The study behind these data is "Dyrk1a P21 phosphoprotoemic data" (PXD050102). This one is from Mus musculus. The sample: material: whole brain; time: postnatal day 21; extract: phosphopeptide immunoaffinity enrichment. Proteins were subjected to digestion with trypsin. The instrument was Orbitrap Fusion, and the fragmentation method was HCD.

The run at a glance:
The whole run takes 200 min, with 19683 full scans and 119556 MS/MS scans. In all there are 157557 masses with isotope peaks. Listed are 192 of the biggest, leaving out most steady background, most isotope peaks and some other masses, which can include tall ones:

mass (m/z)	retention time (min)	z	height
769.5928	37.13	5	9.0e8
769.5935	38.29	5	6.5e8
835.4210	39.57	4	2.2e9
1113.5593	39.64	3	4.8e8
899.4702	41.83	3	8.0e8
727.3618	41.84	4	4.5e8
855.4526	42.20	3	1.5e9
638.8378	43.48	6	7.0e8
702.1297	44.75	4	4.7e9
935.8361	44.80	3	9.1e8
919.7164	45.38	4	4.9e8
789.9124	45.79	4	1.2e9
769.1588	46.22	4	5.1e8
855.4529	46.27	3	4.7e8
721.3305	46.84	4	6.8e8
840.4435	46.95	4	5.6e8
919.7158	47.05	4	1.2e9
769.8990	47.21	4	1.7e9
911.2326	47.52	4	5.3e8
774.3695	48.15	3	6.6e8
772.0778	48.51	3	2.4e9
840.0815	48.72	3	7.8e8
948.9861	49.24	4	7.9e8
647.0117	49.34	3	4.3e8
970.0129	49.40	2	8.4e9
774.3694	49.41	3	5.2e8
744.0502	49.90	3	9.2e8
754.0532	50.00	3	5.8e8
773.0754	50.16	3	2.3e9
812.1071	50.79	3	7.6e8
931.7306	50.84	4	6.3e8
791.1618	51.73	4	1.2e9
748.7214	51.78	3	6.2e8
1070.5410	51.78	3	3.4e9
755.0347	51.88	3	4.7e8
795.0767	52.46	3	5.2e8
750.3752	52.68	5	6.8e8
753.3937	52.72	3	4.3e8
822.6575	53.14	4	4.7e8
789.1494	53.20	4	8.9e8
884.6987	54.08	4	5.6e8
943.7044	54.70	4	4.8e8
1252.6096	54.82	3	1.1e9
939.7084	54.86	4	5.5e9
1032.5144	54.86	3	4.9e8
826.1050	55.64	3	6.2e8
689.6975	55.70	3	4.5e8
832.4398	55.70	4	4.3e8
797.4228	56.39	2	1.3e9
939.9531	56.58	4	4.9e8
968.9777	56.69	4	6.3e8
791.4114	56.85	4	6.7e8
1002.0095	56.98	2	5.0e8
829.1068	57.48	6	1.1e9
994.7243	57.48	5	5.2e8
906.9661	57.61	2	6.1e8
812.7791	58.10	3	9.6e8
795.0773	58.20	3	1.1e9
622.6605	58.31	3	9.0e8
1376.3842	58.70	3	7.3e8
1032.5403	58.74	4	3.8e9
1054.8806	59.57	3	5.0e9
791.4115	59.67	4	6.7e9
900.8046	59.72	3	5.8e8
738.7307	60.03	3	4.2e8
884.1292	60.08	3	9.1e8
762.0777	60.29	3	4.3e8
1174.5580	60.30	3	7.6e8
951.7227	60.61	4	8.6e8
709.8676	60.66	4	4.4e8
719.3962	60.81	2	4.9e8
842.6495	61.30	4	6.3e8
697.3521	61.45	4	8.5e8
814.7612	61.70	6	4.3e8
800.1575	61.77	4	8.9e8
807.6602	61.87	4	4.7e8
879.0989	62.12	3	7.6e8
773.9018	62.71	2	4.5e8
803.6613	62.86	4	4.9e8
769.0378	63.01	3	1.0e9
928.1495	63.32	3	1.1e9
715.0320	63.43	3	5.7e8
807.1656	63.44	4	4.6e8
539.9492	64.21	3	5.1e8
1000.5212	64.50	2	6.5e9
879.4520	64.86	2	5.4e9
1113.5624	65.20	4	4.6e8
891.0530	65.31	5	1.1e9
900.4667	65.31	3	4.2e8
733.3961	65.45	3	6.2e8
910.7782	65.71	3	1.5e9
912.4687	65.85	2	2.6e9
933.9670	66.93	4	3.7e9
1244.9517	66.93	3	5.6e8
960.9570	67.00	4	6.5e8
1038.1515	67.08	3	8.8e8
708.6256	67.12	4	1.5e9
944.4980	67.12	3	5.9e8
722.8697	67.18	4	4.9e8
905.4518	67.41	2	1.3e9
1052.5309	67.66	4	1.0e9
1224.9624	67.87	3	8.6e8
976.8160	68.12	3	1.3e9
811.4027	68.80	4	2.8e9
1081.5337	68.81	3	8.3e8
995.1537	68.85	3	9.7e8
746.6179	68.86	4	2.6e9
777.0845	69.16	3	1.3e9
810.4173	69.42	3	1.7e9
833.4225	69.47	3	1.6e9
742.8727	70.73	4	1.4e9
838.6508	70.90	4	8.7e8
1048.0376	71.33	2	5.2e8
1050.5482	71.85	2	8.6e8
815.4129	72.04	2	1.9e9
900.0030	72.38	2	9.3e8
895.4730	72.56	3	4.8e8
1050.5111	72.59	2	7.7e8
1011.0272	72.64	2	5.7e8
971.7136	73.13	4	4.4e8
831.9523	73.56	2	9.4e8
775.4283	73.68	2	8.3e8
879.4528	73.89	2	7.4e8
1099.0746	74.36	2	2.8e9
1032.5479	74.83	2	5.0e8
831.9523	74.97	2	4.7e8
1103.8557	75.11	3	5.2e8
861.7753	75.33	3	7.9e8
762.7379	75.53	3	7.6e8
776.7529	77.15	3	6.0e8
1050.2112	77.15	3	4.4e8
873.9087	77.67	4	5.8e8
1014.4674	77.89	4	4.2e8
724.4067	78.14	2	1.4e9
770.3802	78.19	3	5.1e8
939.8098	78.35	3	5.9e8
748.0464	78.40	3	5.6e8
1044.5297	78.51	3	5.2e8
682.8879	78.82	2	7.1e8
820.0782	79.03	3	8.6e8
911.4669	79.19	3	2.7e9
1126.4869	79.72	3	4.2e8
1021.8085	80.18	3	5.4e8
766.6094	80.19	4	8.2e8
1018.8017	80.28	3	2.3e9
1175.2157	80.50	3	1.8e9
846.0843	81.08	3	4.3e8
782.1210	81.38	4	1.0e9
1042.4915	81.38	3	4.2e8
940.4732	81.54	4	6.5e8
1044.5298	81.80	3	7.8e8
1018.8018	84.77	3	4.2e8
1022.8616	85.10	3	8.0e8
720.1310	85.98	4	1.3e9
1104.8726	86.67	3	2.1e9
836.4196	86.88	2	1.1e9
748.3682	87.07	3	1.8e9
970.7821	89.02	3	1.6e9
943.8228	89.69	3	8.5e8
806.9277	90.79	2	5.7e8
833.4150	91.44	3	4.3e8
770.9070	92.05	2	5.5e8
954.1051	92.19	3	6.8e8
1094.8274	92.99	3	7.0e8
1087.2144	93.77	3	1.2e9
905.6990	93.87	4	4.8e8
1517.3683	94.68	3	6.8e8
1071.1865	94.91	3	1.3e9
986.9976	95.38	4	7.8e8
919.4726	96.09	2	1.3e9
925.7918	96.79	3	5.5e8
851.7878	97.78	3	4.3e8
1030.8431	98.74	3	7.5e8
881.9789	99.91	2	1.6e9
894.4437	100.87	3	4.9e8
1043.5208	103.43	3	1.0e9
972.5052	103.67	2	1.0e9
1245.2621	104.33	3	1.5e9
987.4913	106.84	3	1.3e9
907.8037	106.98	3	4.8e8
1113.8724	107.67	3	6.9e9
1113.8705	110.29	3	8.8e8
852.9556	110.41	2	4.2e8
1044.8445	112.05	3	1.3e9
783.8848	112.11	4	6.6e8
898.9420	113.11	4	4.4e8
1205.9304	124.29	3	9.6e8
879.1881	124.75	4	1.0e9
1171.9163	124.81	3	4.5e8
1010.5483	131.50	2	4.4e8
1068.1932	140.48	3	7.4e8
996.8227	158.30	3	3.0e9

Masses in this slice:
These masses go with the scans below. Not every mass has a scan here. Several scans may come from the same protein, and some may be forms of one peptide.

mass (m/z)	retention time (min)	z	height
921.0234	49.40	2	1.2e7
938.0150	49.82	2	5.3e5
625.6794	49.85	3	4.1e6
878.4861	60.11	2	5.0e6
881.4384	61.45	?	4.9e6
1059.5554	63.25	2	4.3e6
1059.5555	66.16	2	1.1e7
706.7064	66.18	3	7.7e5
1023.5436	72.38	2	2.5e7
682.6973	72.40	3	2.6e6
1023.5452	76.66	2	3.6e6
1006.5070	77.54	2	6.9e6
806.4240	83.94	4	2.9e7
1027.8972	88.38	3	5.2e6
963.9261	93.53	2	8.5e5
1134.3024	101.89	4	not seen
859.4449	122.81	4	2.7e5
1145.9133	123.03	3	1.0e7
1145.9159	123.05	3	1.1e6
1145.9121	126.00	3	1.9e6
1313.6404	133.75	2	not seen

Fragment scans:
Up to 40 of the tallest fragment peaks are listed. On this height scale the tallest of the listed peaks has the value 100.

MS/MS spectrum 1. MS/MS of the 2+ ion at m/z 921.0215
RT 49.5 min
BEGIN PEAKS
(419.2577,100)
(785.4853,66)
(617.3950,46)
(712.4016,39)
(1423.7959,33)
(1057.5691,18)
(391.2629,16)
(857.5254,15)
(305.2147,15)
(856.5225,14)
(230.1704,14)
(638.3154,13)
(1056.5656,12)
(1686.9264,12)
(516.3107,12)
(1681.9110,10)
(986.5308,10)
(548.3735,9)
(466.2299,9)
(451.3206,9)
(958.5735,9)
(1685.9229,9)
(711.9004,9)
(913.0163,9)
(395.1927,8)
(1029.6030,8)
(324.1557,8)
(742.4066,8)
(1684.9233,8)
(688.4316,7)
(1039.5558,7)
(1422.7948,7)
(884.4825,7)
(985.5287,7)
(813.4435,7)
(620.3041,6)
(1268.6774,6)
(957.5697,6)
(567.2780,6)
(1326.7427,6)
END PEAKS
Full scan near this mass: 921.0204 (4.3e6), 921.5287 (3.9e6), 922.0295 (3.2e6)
Interpreted peaks: none
Ranked matches: unassigned

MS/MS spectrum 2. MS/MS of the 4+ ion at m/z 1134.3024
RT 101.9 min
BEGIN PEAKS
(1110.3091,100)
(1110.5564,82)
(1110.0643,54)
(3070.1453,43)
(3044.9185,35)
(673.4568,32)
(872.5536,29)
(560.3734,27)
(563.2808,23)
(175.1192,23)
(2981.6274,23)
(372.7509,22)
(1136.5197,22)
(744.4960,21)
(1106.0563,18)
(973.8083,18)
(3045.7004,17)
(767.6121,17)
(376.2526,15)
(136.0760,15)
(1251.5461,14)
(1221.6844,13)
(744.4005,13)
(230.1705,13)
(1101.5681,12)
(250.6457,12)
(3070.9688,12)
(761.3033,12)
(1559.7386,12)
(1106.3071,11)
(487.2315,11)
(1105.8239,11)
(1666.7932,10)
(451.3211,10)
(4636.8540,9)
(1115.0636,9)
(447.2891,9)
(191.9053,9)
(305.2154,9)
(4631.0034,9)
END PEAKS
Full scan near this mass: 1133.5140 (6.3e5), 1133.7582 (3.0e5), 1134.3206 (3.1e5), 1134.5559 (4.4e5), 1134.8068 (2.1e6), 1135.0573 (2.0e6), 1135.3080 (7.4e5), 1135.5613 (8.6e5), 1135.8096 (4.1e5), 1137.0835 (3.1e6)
Interpreted peaks:
* 175.1192 = y1 +R
* 563.2808 = y5
* 376.2526 = b1 +(tmtpro)-A
* 447.2891 = b2 +A
* 560.3734 = b3 +L
* 673.4568 = b4 +L
* 744.4960 = b5 +A
* 872.5536 = b6 +Q
* 1221.6844 = b9 +YAD
* 136.0760 = immonium Y
* 305.2154 = whole tag
Ranked matches:
1. (tmtpro)-AALLAQYADVTDEEDEADK(tmtpro)K(tmtpro)DDAGAS(ph)TANVSSDR (50%)
2. (tmtpro)-AALLAQYADVTDEEDEADK(tmtpro)K(tmtpro)DDAGAST(ph)ANVSSDR (30%)
3. (tmtpro)-AALLAQYADVT(ph)DEEDEADK(tmtpro)K(tmtpro)DDAGASTANVSSDR (5%)
4. other (15%)
Same sequence; the site is what is uncertain.

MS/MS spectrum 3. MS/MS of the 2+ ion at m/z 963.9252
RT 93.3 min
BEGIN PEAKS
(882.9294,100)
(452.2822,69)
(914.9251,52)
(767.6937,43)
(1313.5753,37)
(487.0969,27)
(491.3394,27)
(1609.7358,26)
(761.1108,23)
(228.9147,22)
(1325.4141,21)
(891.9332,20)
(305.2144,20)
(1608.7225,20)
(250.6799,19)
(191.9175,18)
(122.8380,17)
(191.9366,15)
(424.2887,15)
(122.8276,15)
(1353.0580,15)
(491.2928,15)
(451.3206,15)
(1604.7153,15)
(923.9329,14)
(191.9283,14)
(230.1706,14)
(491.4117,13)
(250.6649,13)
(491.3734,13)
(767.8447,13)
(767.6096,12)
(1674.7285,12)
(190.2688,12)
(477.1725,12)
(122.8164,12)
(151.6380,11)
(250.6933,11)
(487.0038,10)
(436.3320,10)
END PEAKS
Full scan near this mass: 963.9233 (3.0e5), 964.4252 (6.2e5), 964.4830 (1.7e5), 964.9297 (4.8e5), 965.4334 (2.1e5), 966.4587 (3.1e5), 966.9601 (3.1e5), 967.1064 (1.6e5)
Interpreted peaks: none
Ranked matches: no confident match

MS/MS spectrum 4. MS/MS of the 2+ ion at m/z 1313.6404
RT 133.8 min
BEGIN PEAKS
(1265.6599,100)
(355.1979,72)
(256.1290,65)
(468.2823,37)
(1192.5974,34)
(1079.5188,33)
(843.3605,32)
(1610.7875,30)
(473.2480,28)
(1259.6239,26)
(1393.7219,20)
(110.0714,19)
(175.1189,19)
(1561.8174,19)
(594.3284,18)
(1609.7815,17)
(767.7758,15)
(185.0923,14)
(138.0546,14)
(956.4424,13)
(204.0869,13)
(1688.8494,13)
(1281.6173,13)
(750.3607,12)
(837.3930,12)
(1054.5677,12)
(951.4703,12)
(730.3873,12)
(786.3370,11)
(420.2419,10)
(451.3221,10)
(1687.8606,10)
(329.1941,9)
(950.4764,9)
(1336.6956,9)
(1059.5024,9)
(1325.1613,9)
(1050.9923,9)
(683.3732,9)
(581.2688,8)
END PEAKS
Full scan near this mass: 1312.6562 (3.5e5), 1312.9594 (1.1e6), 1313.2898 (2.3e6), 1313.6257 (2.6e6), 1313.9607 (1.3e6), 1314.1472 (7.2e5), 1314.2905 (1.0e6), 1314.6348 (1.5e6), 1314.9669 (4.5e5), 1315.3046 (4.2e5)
Interpreted peaks:
* 175.1189 = y1 +R
* 329.1941 = y3 +GP
* 473.2480 = y5 +GS
* 730.3873 = y8 +SAV
* 1054.5677 = y12
* 1265.6599 = y15 +PGG
* 1336.6956 = y16 +A
* 1393.7219 = y17 +G
* 1561.8174 = y19 +PA
* 185.0923 = b2 +(ac)-AA
* 256.1290 = b3 +A
* 355.1979 = b4 +V
* 468.2823 = b5 +L
* 683.3732 = b8 +SGA
* 1687.8606 = y21-H3PO4
* 594.3284 = b7-H2O
* 1192.5974 = b15-H3PO4
Ranked matches:
1. (ac)-AAAVLSGASAGS(ph)PAGAPGGPGGLSAVGSGPR (95%)
2. (ac)-AAAVLSGAS(ph)AGSPAGAPGGPGGLSAVGSGPR (5%)
Same sequence; the site is what is uncertain.

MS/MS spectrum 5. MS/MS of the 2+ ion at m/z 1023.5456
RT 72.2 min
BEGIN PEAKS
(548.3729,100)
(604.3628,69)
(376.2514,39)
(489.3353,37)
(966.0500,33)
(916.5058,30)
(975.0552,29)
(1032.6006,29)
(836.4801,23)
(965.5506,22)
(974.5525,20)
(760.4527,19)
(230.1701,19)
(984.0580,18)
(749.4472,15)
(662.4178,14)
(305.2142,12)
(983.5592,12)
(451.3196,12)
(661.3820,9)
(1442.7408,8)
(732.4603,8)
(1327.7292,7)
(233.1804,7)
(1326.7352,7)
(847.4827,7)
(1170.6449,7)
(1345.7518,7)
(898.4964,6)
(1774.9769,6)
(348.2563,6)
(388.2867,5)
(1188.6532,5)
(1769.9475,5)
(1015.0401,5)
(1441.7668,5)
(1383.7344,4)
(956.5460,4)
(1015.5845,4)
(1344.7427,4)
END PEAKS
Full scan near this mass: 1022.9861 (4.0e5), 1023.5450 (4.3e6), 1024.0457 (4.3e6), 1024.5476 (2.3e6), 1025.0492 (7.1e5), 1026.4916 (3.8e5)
Interpreted peaks:
* 451.3196 = y1 +K(tmtpro)
* 548.3729 = y2 +P
* 662.4178 = y3 +N
* 749.4472 = y4 +S
* 836.4801 = y5 +S
* 1032.6006 = y7 +PV
* 376.2514 = b1 +(tmtpro)-A
* 489.3353 = b2 +L
* 604.3628 = b3 +N(deam)
* 661.3820 = b4 +G
* 760.4527 = b5 +V
* 1188.6532 = y9-H3PO4
* 1344.7427 = y11-H3PO4
* 916.5058 = b7-H3PO4
* 348.2563 = a1
* 732.4603 = a5
* 974.5525 = precursor-H3PO4^2
* 305.2142 = whole tag
* 975.0552 = precursor-H3PO4^2 iso1
* 1345.7518 = y11-H3PO4 iso1
Ranked matches:
1. (tmtpro)-ALN(deam)GVS(ph)SPVSSNPK(tmtpro) (90%)

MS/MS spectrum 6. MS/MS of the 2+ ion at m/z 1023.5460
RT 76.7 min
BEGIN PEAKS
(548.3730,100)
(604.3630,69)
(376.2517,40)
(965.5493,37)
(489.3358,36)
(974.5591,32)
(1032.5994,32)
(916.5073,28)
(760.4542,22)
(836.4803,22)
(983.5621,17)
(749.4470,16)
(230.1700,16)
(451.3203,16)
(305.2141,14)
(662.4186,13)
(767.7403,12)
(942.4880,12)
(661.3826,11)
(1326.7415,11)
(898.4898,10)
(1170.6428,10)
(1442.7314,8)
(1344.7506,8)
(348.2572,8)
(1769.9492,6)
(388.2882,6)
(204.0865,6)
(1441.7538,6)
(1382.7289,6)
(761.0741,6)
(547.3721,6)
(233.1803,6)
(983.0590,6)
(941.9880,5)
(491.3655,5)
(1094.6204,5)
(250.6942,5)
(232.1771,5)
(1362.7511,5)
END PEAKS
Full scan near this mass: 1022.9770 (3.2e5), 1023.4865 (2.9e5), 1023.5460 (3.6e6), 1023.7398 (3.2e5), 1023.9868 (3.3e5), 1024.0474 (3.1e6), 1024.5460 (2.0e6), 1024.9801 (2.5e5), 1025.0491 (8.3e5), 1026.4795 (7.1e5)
Same precursor as scan 5, but 4 min later. Recurring here: that scan's b4, b5, y1, y2, y3, y4, y5 and y7.
Interpreted peaks:
* 451.3203 = y1 +K(tmtpro)
* 548.3730 = y2 +P
* 662.4186 = y3 +N
* 749.4470 = y4 +S
* 836.4803 = y5 +S
* 1032.5994 = y7 +PV
* 1442.7314 = y11
* 376.2517 = b1 +(tmtpro)-A
* 489.3358 = b2 +L
* 604.3630 = b3 +N(deam)
* 661.3826 = b4 +G
* 760.4542 = b5 +V
* 1344.7506 = y11-H3PO4
* 916.5073 = b7-H3PO4
* 348.2572 = a1
* 974.5591 = precursor-H3PO4^2
* 305.2141 = whole tag
Ranked matches:
1. (tmtpro)-ALN(deam)GVS(ph)SPVSSNPK(tmtpro) (90%)

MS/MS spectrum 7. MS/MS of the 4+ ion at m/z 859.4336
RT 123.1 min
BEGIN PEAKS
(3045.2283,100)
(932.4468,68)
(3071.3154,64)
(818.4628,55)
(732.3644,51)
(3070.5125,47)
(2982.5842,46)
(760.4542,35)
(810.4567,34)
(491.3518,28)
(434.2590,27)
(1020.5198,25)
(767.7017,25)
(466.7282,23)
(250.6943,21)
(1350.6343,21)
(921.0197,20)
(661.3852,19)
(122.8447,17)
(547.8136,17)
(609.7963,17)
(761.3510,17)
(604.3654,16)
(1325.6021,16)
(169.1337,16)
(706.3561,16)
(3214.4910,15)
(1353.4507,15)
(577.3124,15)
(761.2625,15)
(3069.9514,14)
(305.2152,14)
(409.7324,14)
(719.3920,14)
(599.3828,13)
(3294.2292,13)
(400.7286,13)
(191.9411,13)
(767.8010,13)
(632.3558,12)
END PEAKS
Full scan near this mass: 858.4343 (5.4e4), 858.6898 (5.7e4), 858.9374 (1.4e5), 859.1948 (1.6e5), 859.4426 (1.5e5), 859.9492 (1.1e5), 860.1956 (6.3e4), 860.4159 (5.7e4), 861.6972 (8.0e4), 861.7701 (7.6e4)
Interpreted peaks:
* 1020.5198 = b6
* 305.2152 = whole tag
Ranked matches:
1. (tmtpro)-HQETYGSTQHLPYSEVVTSAPGTMTRPR (20%)
2. (tmtpro)-ALNGVSS(ph)PVSSNPK(tmtpro)S(ph)PVLPEEAPFSR (10%)
3. (tmtpro)-ALNGVS(ph)S(ph)PVSSNPK(tmtpro)SPVLPEEAPFSR (5%)
4. other (65%)

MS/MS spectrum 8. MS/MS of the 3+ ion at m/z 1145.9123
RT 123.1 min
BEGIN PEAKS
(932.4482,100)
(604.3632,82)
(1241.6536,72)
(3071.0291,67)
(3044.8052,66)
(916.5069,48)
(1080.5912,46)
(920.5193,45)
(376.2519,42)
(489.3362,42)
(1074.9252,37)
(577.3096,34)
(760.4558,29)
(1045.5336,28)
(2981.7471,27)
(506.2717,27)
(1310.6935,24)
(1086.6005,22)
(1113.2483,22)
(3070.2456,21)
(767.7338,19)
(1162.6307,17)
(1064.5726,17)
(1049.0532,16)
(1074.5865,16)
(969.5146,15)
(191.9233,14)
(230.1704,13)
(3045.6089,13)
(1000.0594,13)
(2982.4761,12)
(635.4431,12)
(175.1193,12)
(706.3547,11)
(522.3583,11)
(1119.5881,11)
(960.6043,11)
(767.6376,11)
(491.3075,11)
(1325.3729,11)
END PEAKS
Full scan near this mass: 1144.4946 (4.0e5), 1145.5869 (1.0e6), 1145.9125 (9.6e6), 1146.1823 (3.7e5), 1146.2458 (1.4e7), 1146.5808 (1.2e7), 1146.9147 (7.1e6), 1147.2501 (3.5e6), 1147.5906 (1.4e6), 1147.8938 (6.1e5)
Relative to scan 6, this peptide measures about 1389.64 Da heavier. Recurring here: that scan's b1, b2, b3 and b5.
Interpreted peaks:
* 175.1193 = y1 +R
* 506.2717 = y4 +PFS
* 577.3096 = y5 +A
* 706.3547 = y6 +E
* 932.4482 = y8 +PE
* 1045.5336 = y9 +L
* 1241.6536 = y11 +PV
* 969.5146 = y14^2 +PK(tmtpro)S(ph)
* 376.2519 = b1 +(tmtpro)-A
* 489.3362 = b2 +L
* 604.3632 = b3 +N(deam)
* 760.4558 = b5 +GV
* 920.5193 = y14-H3PO4^2
* 1064.5726 = y17-H3PO4^2
* 1162.6307 = y19-H3PO4^2
* 916.5069 = b7-H3PO4
* 1049.0532 = b15-H3PO4^2
* 1113.2483 = precursor-H3PO4^3
Ranked matches:
1. (tmtpro)-ALN(deam)GVS(ph)SPVSSNPK(tmtpro)S(ph)PVLPEEAPFSR (90%)

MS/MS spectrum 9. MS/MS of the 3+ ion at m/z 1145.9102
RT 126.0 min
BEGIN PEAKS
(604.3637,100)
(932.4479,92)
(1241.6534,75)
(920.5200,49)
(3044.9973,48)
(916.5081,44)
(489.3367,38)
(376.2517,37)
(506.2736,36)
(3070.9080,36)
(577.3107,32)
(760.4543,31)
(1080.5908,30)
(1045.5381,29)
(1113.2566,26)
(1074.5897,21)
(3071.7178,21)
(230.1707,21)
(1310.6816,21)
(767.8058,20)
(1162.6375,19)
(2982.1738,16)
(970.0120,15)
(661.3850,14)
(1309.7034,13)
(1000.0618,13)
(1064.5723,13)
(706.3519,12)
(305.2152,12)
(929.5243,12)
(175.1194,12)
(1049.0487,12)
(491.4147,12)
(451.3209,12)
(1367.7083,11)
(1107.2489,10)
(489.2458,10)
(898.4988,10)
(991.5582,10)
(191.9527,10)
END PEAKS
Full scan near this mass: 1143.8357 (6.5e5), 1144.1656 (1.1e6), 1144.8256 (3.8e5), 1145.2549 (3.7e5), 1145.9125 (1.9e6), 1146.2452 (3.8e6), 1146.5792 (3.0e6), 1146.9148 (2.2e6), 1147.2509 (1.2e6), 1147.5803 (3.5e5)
Same precursor as scan 8, but 3 min later. A modification may sit on another residue here, which would move the fragments between the two sites. Recurring here: scan 8's b5, y1, y4, y5, y6, y8, y9 and y11.
Interpreted peaks:
* 175.1194 = y1 +R
* 506.2736 = y4 +PFS
* 577.3107 = y5 +A
* 706.3519 = y6 +E
* 932.4479 = y8 +PE
* 1045.5381 = y9 +L
* 1241.6534 = y11 +PV
* 929.5243 = y14^2 +PK(tmtpro)S
* 376.2517 = b1 +(tmtpro)-A
* 489.3367 = b2 +L
* 604.3637 = b3 +N(deam)
* 661.3850 = b4 +G
* 760.4543 = b5 +V
* 489.2458 = y4-NH3
* 1310.6816 = y12-H2O
* 920.5200 = y14-H2O^2
* 1064.5723 = y17-H3PO4^2
* 1162.6375 = y19-H3PO4^2
* 916.5081 = b7-H3PO4
* 1049.0487 = b15-H3PO4^2
* 1113.2566 = precursor-H3PO4^3
* 305.2152 = whole tag
Ranked matches:
1. (tmtpro)-ALN(deam)GVS(ph)SPVS(ph)SNPK(tmtpro)SPVLPEEAPFSR (90%)

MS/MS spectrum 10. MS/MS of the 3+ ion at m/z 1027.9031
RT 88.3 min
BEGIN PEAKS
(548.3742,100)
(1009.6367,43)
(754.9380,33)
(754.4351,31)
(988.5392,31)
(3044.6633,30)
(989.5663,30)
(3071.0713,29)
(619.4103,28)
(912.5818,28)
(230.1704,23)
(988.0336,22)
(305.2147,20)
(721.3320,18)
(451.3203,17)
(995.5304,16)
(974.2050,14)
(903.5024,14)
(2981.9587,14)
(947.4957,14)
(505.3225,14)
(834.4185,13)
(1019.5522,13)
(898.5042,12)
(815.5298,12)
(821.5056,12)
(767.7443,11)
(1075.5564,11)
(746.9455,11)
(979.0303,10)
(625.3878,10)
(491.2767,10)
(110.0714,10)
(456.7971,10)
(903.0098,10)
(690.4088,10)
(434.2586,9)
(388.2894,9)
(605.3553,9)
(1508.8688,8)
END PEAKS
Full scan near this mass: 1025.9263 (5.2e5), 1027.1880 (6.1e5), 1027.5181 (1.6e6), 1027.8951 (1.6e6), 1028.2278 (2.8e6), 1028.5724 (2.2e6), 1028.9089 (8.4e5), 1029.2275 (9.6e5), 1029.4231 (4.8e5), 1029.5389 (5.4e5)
Interpreted peaks:
* 451.3203 = y1 +K(tmtpro)
* 548.3742 = y2 +P
* 619.4103 = y3 +A
* 815.5298 = y5 +PV
* 912.5818 = y6 +P
* 456.7971 = y6^2
* 1009.6367 = y7 +P
* 505.3225 = y7^2
* 491.2767 = b2 +(tmtpro)-AD
* 721.3320 = b4 +DD
* 834.4185 = b5 +I
* 947.4957 = b6 +I
* 1075.5564 = b7 +Q
* 754.4351 = b8^2 +K(tmtpro)
* 903.0098 = b11^2 +PAE
* 988.0336 = b13-H3PO4^2
* 305.2147 = whole tag
* 754.9380 = b8^2 iso1
* 988.5392 = b13-H3PO4^2 iso1
Ranked matches:
1. (tmtpro)-ADDDIIQK(tmtpro)PAETS(ph)PPPVAPK(tmtpro) (90%)
2. (tmtpro)-ADDDIIQK(tmtpro)PAET(ph)SPPPVAPK(tmtpro) (10%)
Same sequence; the site is what is uncertain.

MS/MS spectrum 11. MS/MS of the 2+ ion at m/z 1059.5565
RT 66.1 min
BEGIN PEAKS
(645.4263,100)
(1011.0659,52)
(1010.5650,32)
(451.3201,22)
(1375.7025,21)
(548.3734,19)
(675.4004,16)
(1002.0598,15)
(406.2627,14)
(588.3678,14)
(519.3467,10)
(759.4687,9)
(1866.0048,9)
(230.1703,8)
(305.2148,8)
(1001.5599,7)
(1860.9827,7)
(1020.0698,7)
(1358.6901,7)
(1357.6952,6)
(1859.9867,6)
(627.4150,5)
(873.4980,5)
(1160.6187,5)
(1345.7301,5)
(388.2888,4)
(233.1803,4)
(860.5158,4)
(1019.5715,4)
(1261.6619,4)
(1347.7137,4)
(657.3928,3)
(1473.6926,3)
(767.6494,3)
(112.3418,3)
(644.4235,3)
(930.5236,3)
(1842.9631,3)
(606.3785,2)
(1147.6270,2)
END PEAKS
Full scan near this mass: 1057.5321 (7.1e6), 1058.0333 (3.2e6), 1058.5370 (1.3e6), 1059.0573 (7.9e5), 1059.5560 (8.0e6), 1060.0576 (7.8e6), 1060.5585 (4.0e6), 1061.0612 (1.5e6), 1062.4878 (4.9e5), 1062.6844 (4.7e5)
Interpreted peaks:
* 451.3201 = y1 +K(tmtpro)
* 548.3734 = y2 +P
* 645.4263 = y3 +P
* 759.4687 = y4 +N
* 860.5158 = y5 +T
* 1147.6270 = y8 +GTE
* 1345.7301 = y10 +PT
* 406.2627 = b1 +(tmtpro)-T
* 519.3467 = b2 +L
* 606.3785 = b3 +S
* 1473.6926 = b11
* 627.4150 = y3-H2O
* 588.3678 = b3-H2O
* 675.4004 = b4-H3PO4
* 873.4980 = b6-H3PO4
* 930.5236 = b7-H3PO4
* 1160.6187 = b9-H3PO4
* 1261.6619 = b10-H3PO4
* 1375.7025 = b11-H3PO4
* 1010.5650 = precursor-H3PO4^2
* 305.2148 = whole tag
* 1011.0659 = precursor-H3PO4^2 iso1
Ranked matches:
1. (tmtpro)-TLSS(ph)PTGTETNPPK(tmtpro) (95%)

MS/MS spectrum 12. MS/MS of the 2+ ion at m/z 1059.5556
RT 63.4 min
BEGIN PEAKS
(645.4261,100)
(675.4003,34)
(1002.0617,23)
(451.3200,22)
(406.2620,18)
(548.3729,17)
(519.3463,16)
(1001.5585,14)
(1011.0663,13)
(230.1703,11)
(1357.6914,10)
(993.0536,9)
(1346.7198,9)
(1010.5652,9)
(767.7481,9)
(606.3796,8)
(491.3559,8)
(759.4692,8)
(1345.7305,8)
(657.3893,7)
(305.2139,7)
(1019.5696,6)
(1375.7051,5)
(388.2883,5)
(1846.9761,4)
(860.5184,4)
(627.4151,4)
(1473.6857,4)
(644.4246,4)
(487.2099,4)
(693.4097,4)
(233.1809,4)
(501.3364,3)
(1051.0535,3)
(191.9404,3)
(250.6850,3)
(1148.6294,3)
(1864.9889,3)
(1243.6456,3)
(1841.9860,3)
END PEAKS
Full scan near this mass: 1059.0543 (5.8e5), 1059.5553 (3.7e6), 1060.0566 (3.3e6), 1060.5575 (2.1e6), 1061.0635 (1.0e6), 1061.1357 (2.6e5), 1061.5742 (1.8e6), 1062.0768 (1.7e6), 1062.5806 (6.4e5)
The same precursor as scan 11, but 3 min earlier. Shared peaks include that scan's b3, b11, y1, y2, y3, y4, y5 and y10.
Interpreted peaks:
* 451.3200 = y1 +K(tmtpro)
* 548.3729 = y2 +P
* 645.4261 = y3 +P
* 759.4692 = y4 +N
* 860.5184 = y5 +T
* 1345.7305 = y10
* 406.2620 = b1 +(tmtpro)-T
* 519.3463 = b2 +L
* 606.3796 = b3 +S
* 1473.6857 = b11
* 627.4151 = y3-H2O
* 501.3364 = b2-H2O
* 675.4003 = b4-H3PO4
* 1375.7051 = b11-H3PO4
* 491.3559 = a2
* 1010.5652 = precursor-H3PO4^2
* 305.2139 = whole tag
* 1011.0663 = precursor-H3PO4^2 iso1
Ranked matches:
1. (tmtpro)-TLSS(ph)PTGTETNPPK(tmtpro) (90%)
2. (tmtpro)-TLSSPT(ph)GTETNPPK(tmtpro) (5%)
Same sequence; the site is what is uncertain.

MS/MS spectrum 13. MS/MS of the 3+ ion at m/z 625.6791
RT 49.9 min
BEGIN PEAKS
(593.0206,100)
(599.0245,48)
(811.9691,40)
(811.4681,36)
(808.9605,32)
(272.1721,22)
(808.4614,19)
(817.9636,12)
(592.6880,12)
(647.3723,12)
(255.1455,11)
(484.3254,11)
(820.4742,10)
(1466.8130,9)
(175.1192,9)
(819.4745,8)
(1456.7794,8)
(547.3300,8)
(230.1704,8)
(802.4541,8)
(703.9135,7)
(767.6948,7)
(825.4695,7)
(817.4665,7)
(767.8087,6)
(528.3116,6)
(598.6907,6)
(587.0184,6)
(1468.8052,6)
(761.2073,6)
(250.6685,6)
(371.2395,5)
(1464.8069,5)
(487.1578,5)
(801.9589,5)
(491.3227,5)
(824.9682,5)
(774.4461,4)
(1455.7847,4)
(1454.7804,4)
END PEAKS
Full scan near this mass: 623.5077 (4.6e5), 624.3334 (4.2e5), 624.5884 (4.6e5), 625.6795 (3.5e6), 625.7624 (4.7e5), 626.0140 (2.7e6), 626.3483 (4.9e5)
Interpreted peaks:
* 175.1192 = y1 +R
* 272.1721 = y2 +P
* 371.2395 = y3 +V
* 484.3254 = y4 +L
* 255.1455 = y2-NH3
* 547.3300 = b5-H3PO4^2
* 647.3723 = b7-H3PO4^2
* 703.9135 = b8-H3PO4^2
* 801.9589 = b10-H3PO4^2
* 593.0206 = precursor-H3PO4^3
* 802.4541 = b10-H3PO4^2 iso1
Ranked matches:
1. (tmtpro)-TK(tmtpro)EGS(ph)AELVPR (90%)
2. (tmtpro)-T(ph)K(tmtpro)EGSAELVPR (5%)
Same sequence; the site is what is uncertain.

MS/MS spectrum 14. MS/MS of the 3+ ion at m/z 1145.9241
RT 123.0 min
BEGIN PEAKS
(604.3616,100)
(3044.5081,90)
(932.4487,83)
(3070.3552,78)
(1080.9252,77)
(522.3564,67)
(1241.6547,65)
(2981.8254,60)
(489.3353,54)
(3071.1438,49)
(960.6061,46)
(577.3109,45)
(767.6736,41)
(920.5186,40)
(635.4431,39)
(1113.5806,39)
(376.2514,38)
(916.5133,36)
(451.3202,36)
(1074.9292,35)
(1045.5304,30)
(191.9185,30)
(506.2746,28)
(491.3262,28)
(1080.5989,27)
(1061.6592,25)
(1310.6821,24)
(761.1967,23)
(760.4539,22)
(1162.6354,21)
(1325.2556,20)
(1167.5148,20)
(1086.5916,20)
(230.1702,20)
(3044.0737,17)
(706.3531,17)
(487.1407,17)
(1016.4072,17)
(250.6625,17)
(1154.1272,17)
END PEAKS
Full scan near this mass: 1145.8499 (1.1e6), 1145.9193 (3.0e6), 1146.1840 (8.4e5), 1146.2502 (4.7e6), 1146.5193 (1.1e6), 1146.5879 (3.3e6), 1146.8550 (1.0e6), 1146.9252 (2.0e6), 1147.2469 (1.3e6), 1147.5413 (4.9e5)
Same precursor as scan 8 and at about the same time. Shared peaks include that scan's b3, b5, y4, y5, y6, y8, y9 and y11.
Interpreted peaks:
* 506.2746 = y4
* 577.3109 = y5 +A
* 706.3531 = y6 +E
* 932.4487 = y8 +PE
* 1045.5304 = y9 +L
* 1241.6547 = y11 +PV
* 376.2514 = b1 +(tmtpro)-A
* 489.3353 = b2 +L
* 604.3616 = b3 +N(deam)
* 760.4539 = b5 +GV
* 1310.6821 = y12-H3PO4
* 920.5186 = y14-H3PO4^2
* 1162.6354 = y19-H3PO4^2
* 916.5133 = b7-H3PO4
Ranked matches:
1. (tmtpro)-ALN(deam)GVS(ph)SPVSSNPK(tmtpro)S(ph)PVLPEEAPFSR (90%)

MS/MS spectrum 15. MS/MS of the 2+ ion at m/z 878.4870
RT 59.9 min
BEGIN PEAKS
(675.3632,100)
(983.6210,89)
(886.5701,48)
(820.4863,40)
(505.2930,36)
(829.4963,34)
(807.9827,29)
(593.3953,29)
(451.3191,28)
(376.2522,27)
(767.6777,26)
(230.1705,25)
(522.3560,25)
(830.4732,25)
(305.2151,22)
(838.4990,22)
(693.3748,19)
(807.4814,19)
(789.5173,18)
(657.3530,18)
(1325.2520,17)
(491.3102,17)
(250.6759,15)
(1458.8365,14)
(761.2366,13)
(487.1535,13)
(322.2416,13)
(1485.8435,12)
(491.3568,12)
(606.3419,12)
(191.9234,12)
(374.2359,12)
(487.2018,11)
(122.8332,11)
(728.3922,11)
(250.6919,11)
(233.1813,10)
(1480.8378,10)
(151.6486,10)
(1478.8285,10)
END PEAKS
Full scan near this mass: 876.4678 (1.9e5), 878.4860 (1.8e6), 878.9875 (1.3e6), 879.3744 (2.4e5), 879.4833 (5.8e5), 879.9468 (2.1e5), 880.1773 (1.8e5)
Interpreted peaks:
* 451.3191 = y1 +K(tmtpro)
* 522.3560 = y2 +A
* 593.3953 = y3 +A
* 789.5173 = y5 +PV
* 886.5701 = y6 +P
* 983.6210 = y7 +P
* 376.2522 = b1 +(tmtpro)-A
* 505.2930 = b2 +E
* 606.3419 = b3 +T
* 675.3632 = b4-H3PO4
* 829.4963 = precursor-H3PO4^2
* 305.2151 = whole tag
Ranked matches:
1. (tmtpro)-AETS(ph)PPPVAAK(tmtpro) (99%)

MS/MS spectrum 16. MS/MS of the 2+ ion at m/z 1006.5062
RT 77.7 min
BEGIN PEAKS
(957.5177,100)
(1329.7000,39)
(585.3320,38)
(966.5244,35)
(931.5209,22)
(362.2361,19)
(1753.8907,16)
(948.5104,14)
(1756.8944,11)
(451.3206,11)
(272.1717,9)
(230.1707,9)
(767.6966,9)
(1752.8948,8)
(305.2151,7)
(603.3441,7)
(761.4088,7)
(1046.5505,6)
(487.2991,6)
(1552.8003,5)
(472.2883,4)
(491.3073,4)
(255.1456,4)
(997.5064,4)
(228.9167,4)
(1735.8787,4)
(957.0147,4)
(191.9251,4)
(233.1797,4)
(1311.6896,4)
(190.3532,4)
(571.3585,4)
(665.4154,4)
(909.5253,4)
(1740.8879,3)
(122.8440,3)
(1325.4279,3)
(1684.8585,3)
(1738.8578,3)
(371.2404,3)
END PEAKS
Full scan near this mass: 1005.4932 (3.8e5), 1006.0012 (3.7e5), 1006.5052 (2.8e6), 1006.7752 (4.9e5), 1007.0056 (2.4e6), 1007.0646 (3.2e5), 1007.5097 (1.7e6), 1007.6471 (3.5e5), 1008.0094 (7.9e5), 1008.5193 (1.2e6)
Interpreted peaks:
* 272.1717 = y2 +PR
* 371.2404 = y3 +V
* 472.2883 = y4 +T
* 571.3585 = y5 +V
* 931.5209 = y9
* 1046.5505 = y10 +D
* 1329.7000 = y13 +PSV
* 362.2361 = b1 +(tmtpro)-G
* 255.1456 = y2-NH3
* 1311.6896 = y13-H2O
* 1552.8003 = y16-H3PO4
* 585.3320 = b4-H3PO4
* 957.5177 = precursor-H3PO4^2
* 997.5064 = precursor-H2O^2
* 305.2151 = whole tag
Ranked matches:
1. (tmtpro)-GPGS(ph)PSVDSSSVVTVPR (95%)

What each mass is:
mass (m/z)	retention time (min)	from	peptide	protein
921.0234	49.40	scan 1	unknown	-
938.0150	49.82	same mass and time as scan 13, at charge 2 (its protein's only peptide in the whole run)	(tmtpro)-TK(tmtpro)EGS(ph)AELVPR (site uncertain)	Xkr7 (rests on one peptide)
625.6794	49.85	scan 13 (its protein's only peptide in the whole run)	(tmtpro)-TK(tmtpro)EGS(ph)AELVPR (site uncertain)	Xkr7 (rests on one peptide)
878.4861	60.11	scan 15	(tmtpro)-AETS(ph)PPPVAAK(tmtpro)	Cobll1
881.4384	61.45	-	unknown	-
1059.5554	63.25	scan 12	(tmtpro)-TLSS(ph)PTGTETNPPK(tmtpro) (site uncertain)	Cobll1
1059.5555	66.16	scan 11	(tmtpro)-TLSS(ph)PTGTETNPPK(tmtpro)	Cobll1
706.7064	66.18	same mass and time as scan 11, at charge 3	(tmtpro)-TLSS(ph)PTGTETNPPK(tmtpro)	Cobll1
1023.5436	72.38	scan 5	(tmtpro)-ALN(deam)GVS(ph)SPVSSNPK(tmtpro)	Ppp1r12c
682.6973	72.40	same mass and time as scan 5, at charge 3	(tmtpro)-ALN(deam)GVS(ph)SPVSSNPK(tmtpro)	Ppp1r12c
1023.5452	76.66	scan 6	(tmtpro)-ALN(deam)GVS(ph)SPVSSNPK(tmtpro)	Ppp1r12c
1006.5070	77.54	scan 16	(tmtpro)-GPGS(ph)PSVDSSSVVTVPR	Fhip1b
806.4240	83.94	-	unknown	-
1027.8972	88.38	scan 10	(tmtpro)-ADDDIIQK(tmtpro)PAETS(ph)PPPVAPK(tmtpro) (site uncertain)	Cobll1
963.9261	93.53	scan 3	unknown	-
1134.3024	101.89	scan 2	(tmtpro)-AALLAQYADVTDEEDEADK(tmtpro)K(tmtpro)DDAGAS(ph)TANVSSDR (site uncertain)	Ccdc43
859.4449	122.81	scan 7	(tmtpro)-HQETYGSTQHLPYSEVVTSAPGTMTRPR (only a guess)	RIKEN cDNA D430041D05 gene (A0A2R8VKG2), if the peptide is right
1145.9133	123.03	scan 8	(tmtpro)-ALN(deam)GVS(ph)SPVSSNPK(tmtpro)S(ph)PVLPEEAPFSR	Ppp1r12c
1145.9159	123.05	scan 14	(tmtpro)-ALN(deam)GVS(ph)SPVSSNPK(tmtpro)S(ph)PVLPEEAPFSR	Ppp1r12c
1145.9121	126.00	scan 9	(tmtpro)-ALN(deam)GVS(ph)SPVS(ph)SNPK(tmtpro)SPVLPEEAPFSR	Ppp1r12c
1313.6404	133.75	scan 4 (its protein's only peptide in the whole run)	(ac)-AAAVLSGASAGS(ph)PAGAPGGPGGLSAVGSGPR (site uncertain)	Pelp1 (rests on one peptide)

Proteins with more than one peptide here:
- Scans 5, 6, 8, 9 and 14: 2 peptides of Protein phosphatase 1 regulatory subunit 12C (Ppp1r12c, Q3UMT1). These scans cover residues 397-422 of its 782 residues.
- Scans 10, 11, 12 and 15: 3 peptides of Cordon-bleu protein-like 1 (Cobll1, Q3UMF0). These scans cover residues 894-907, 1016-1035 and 1089-1099 of its 1273 residues.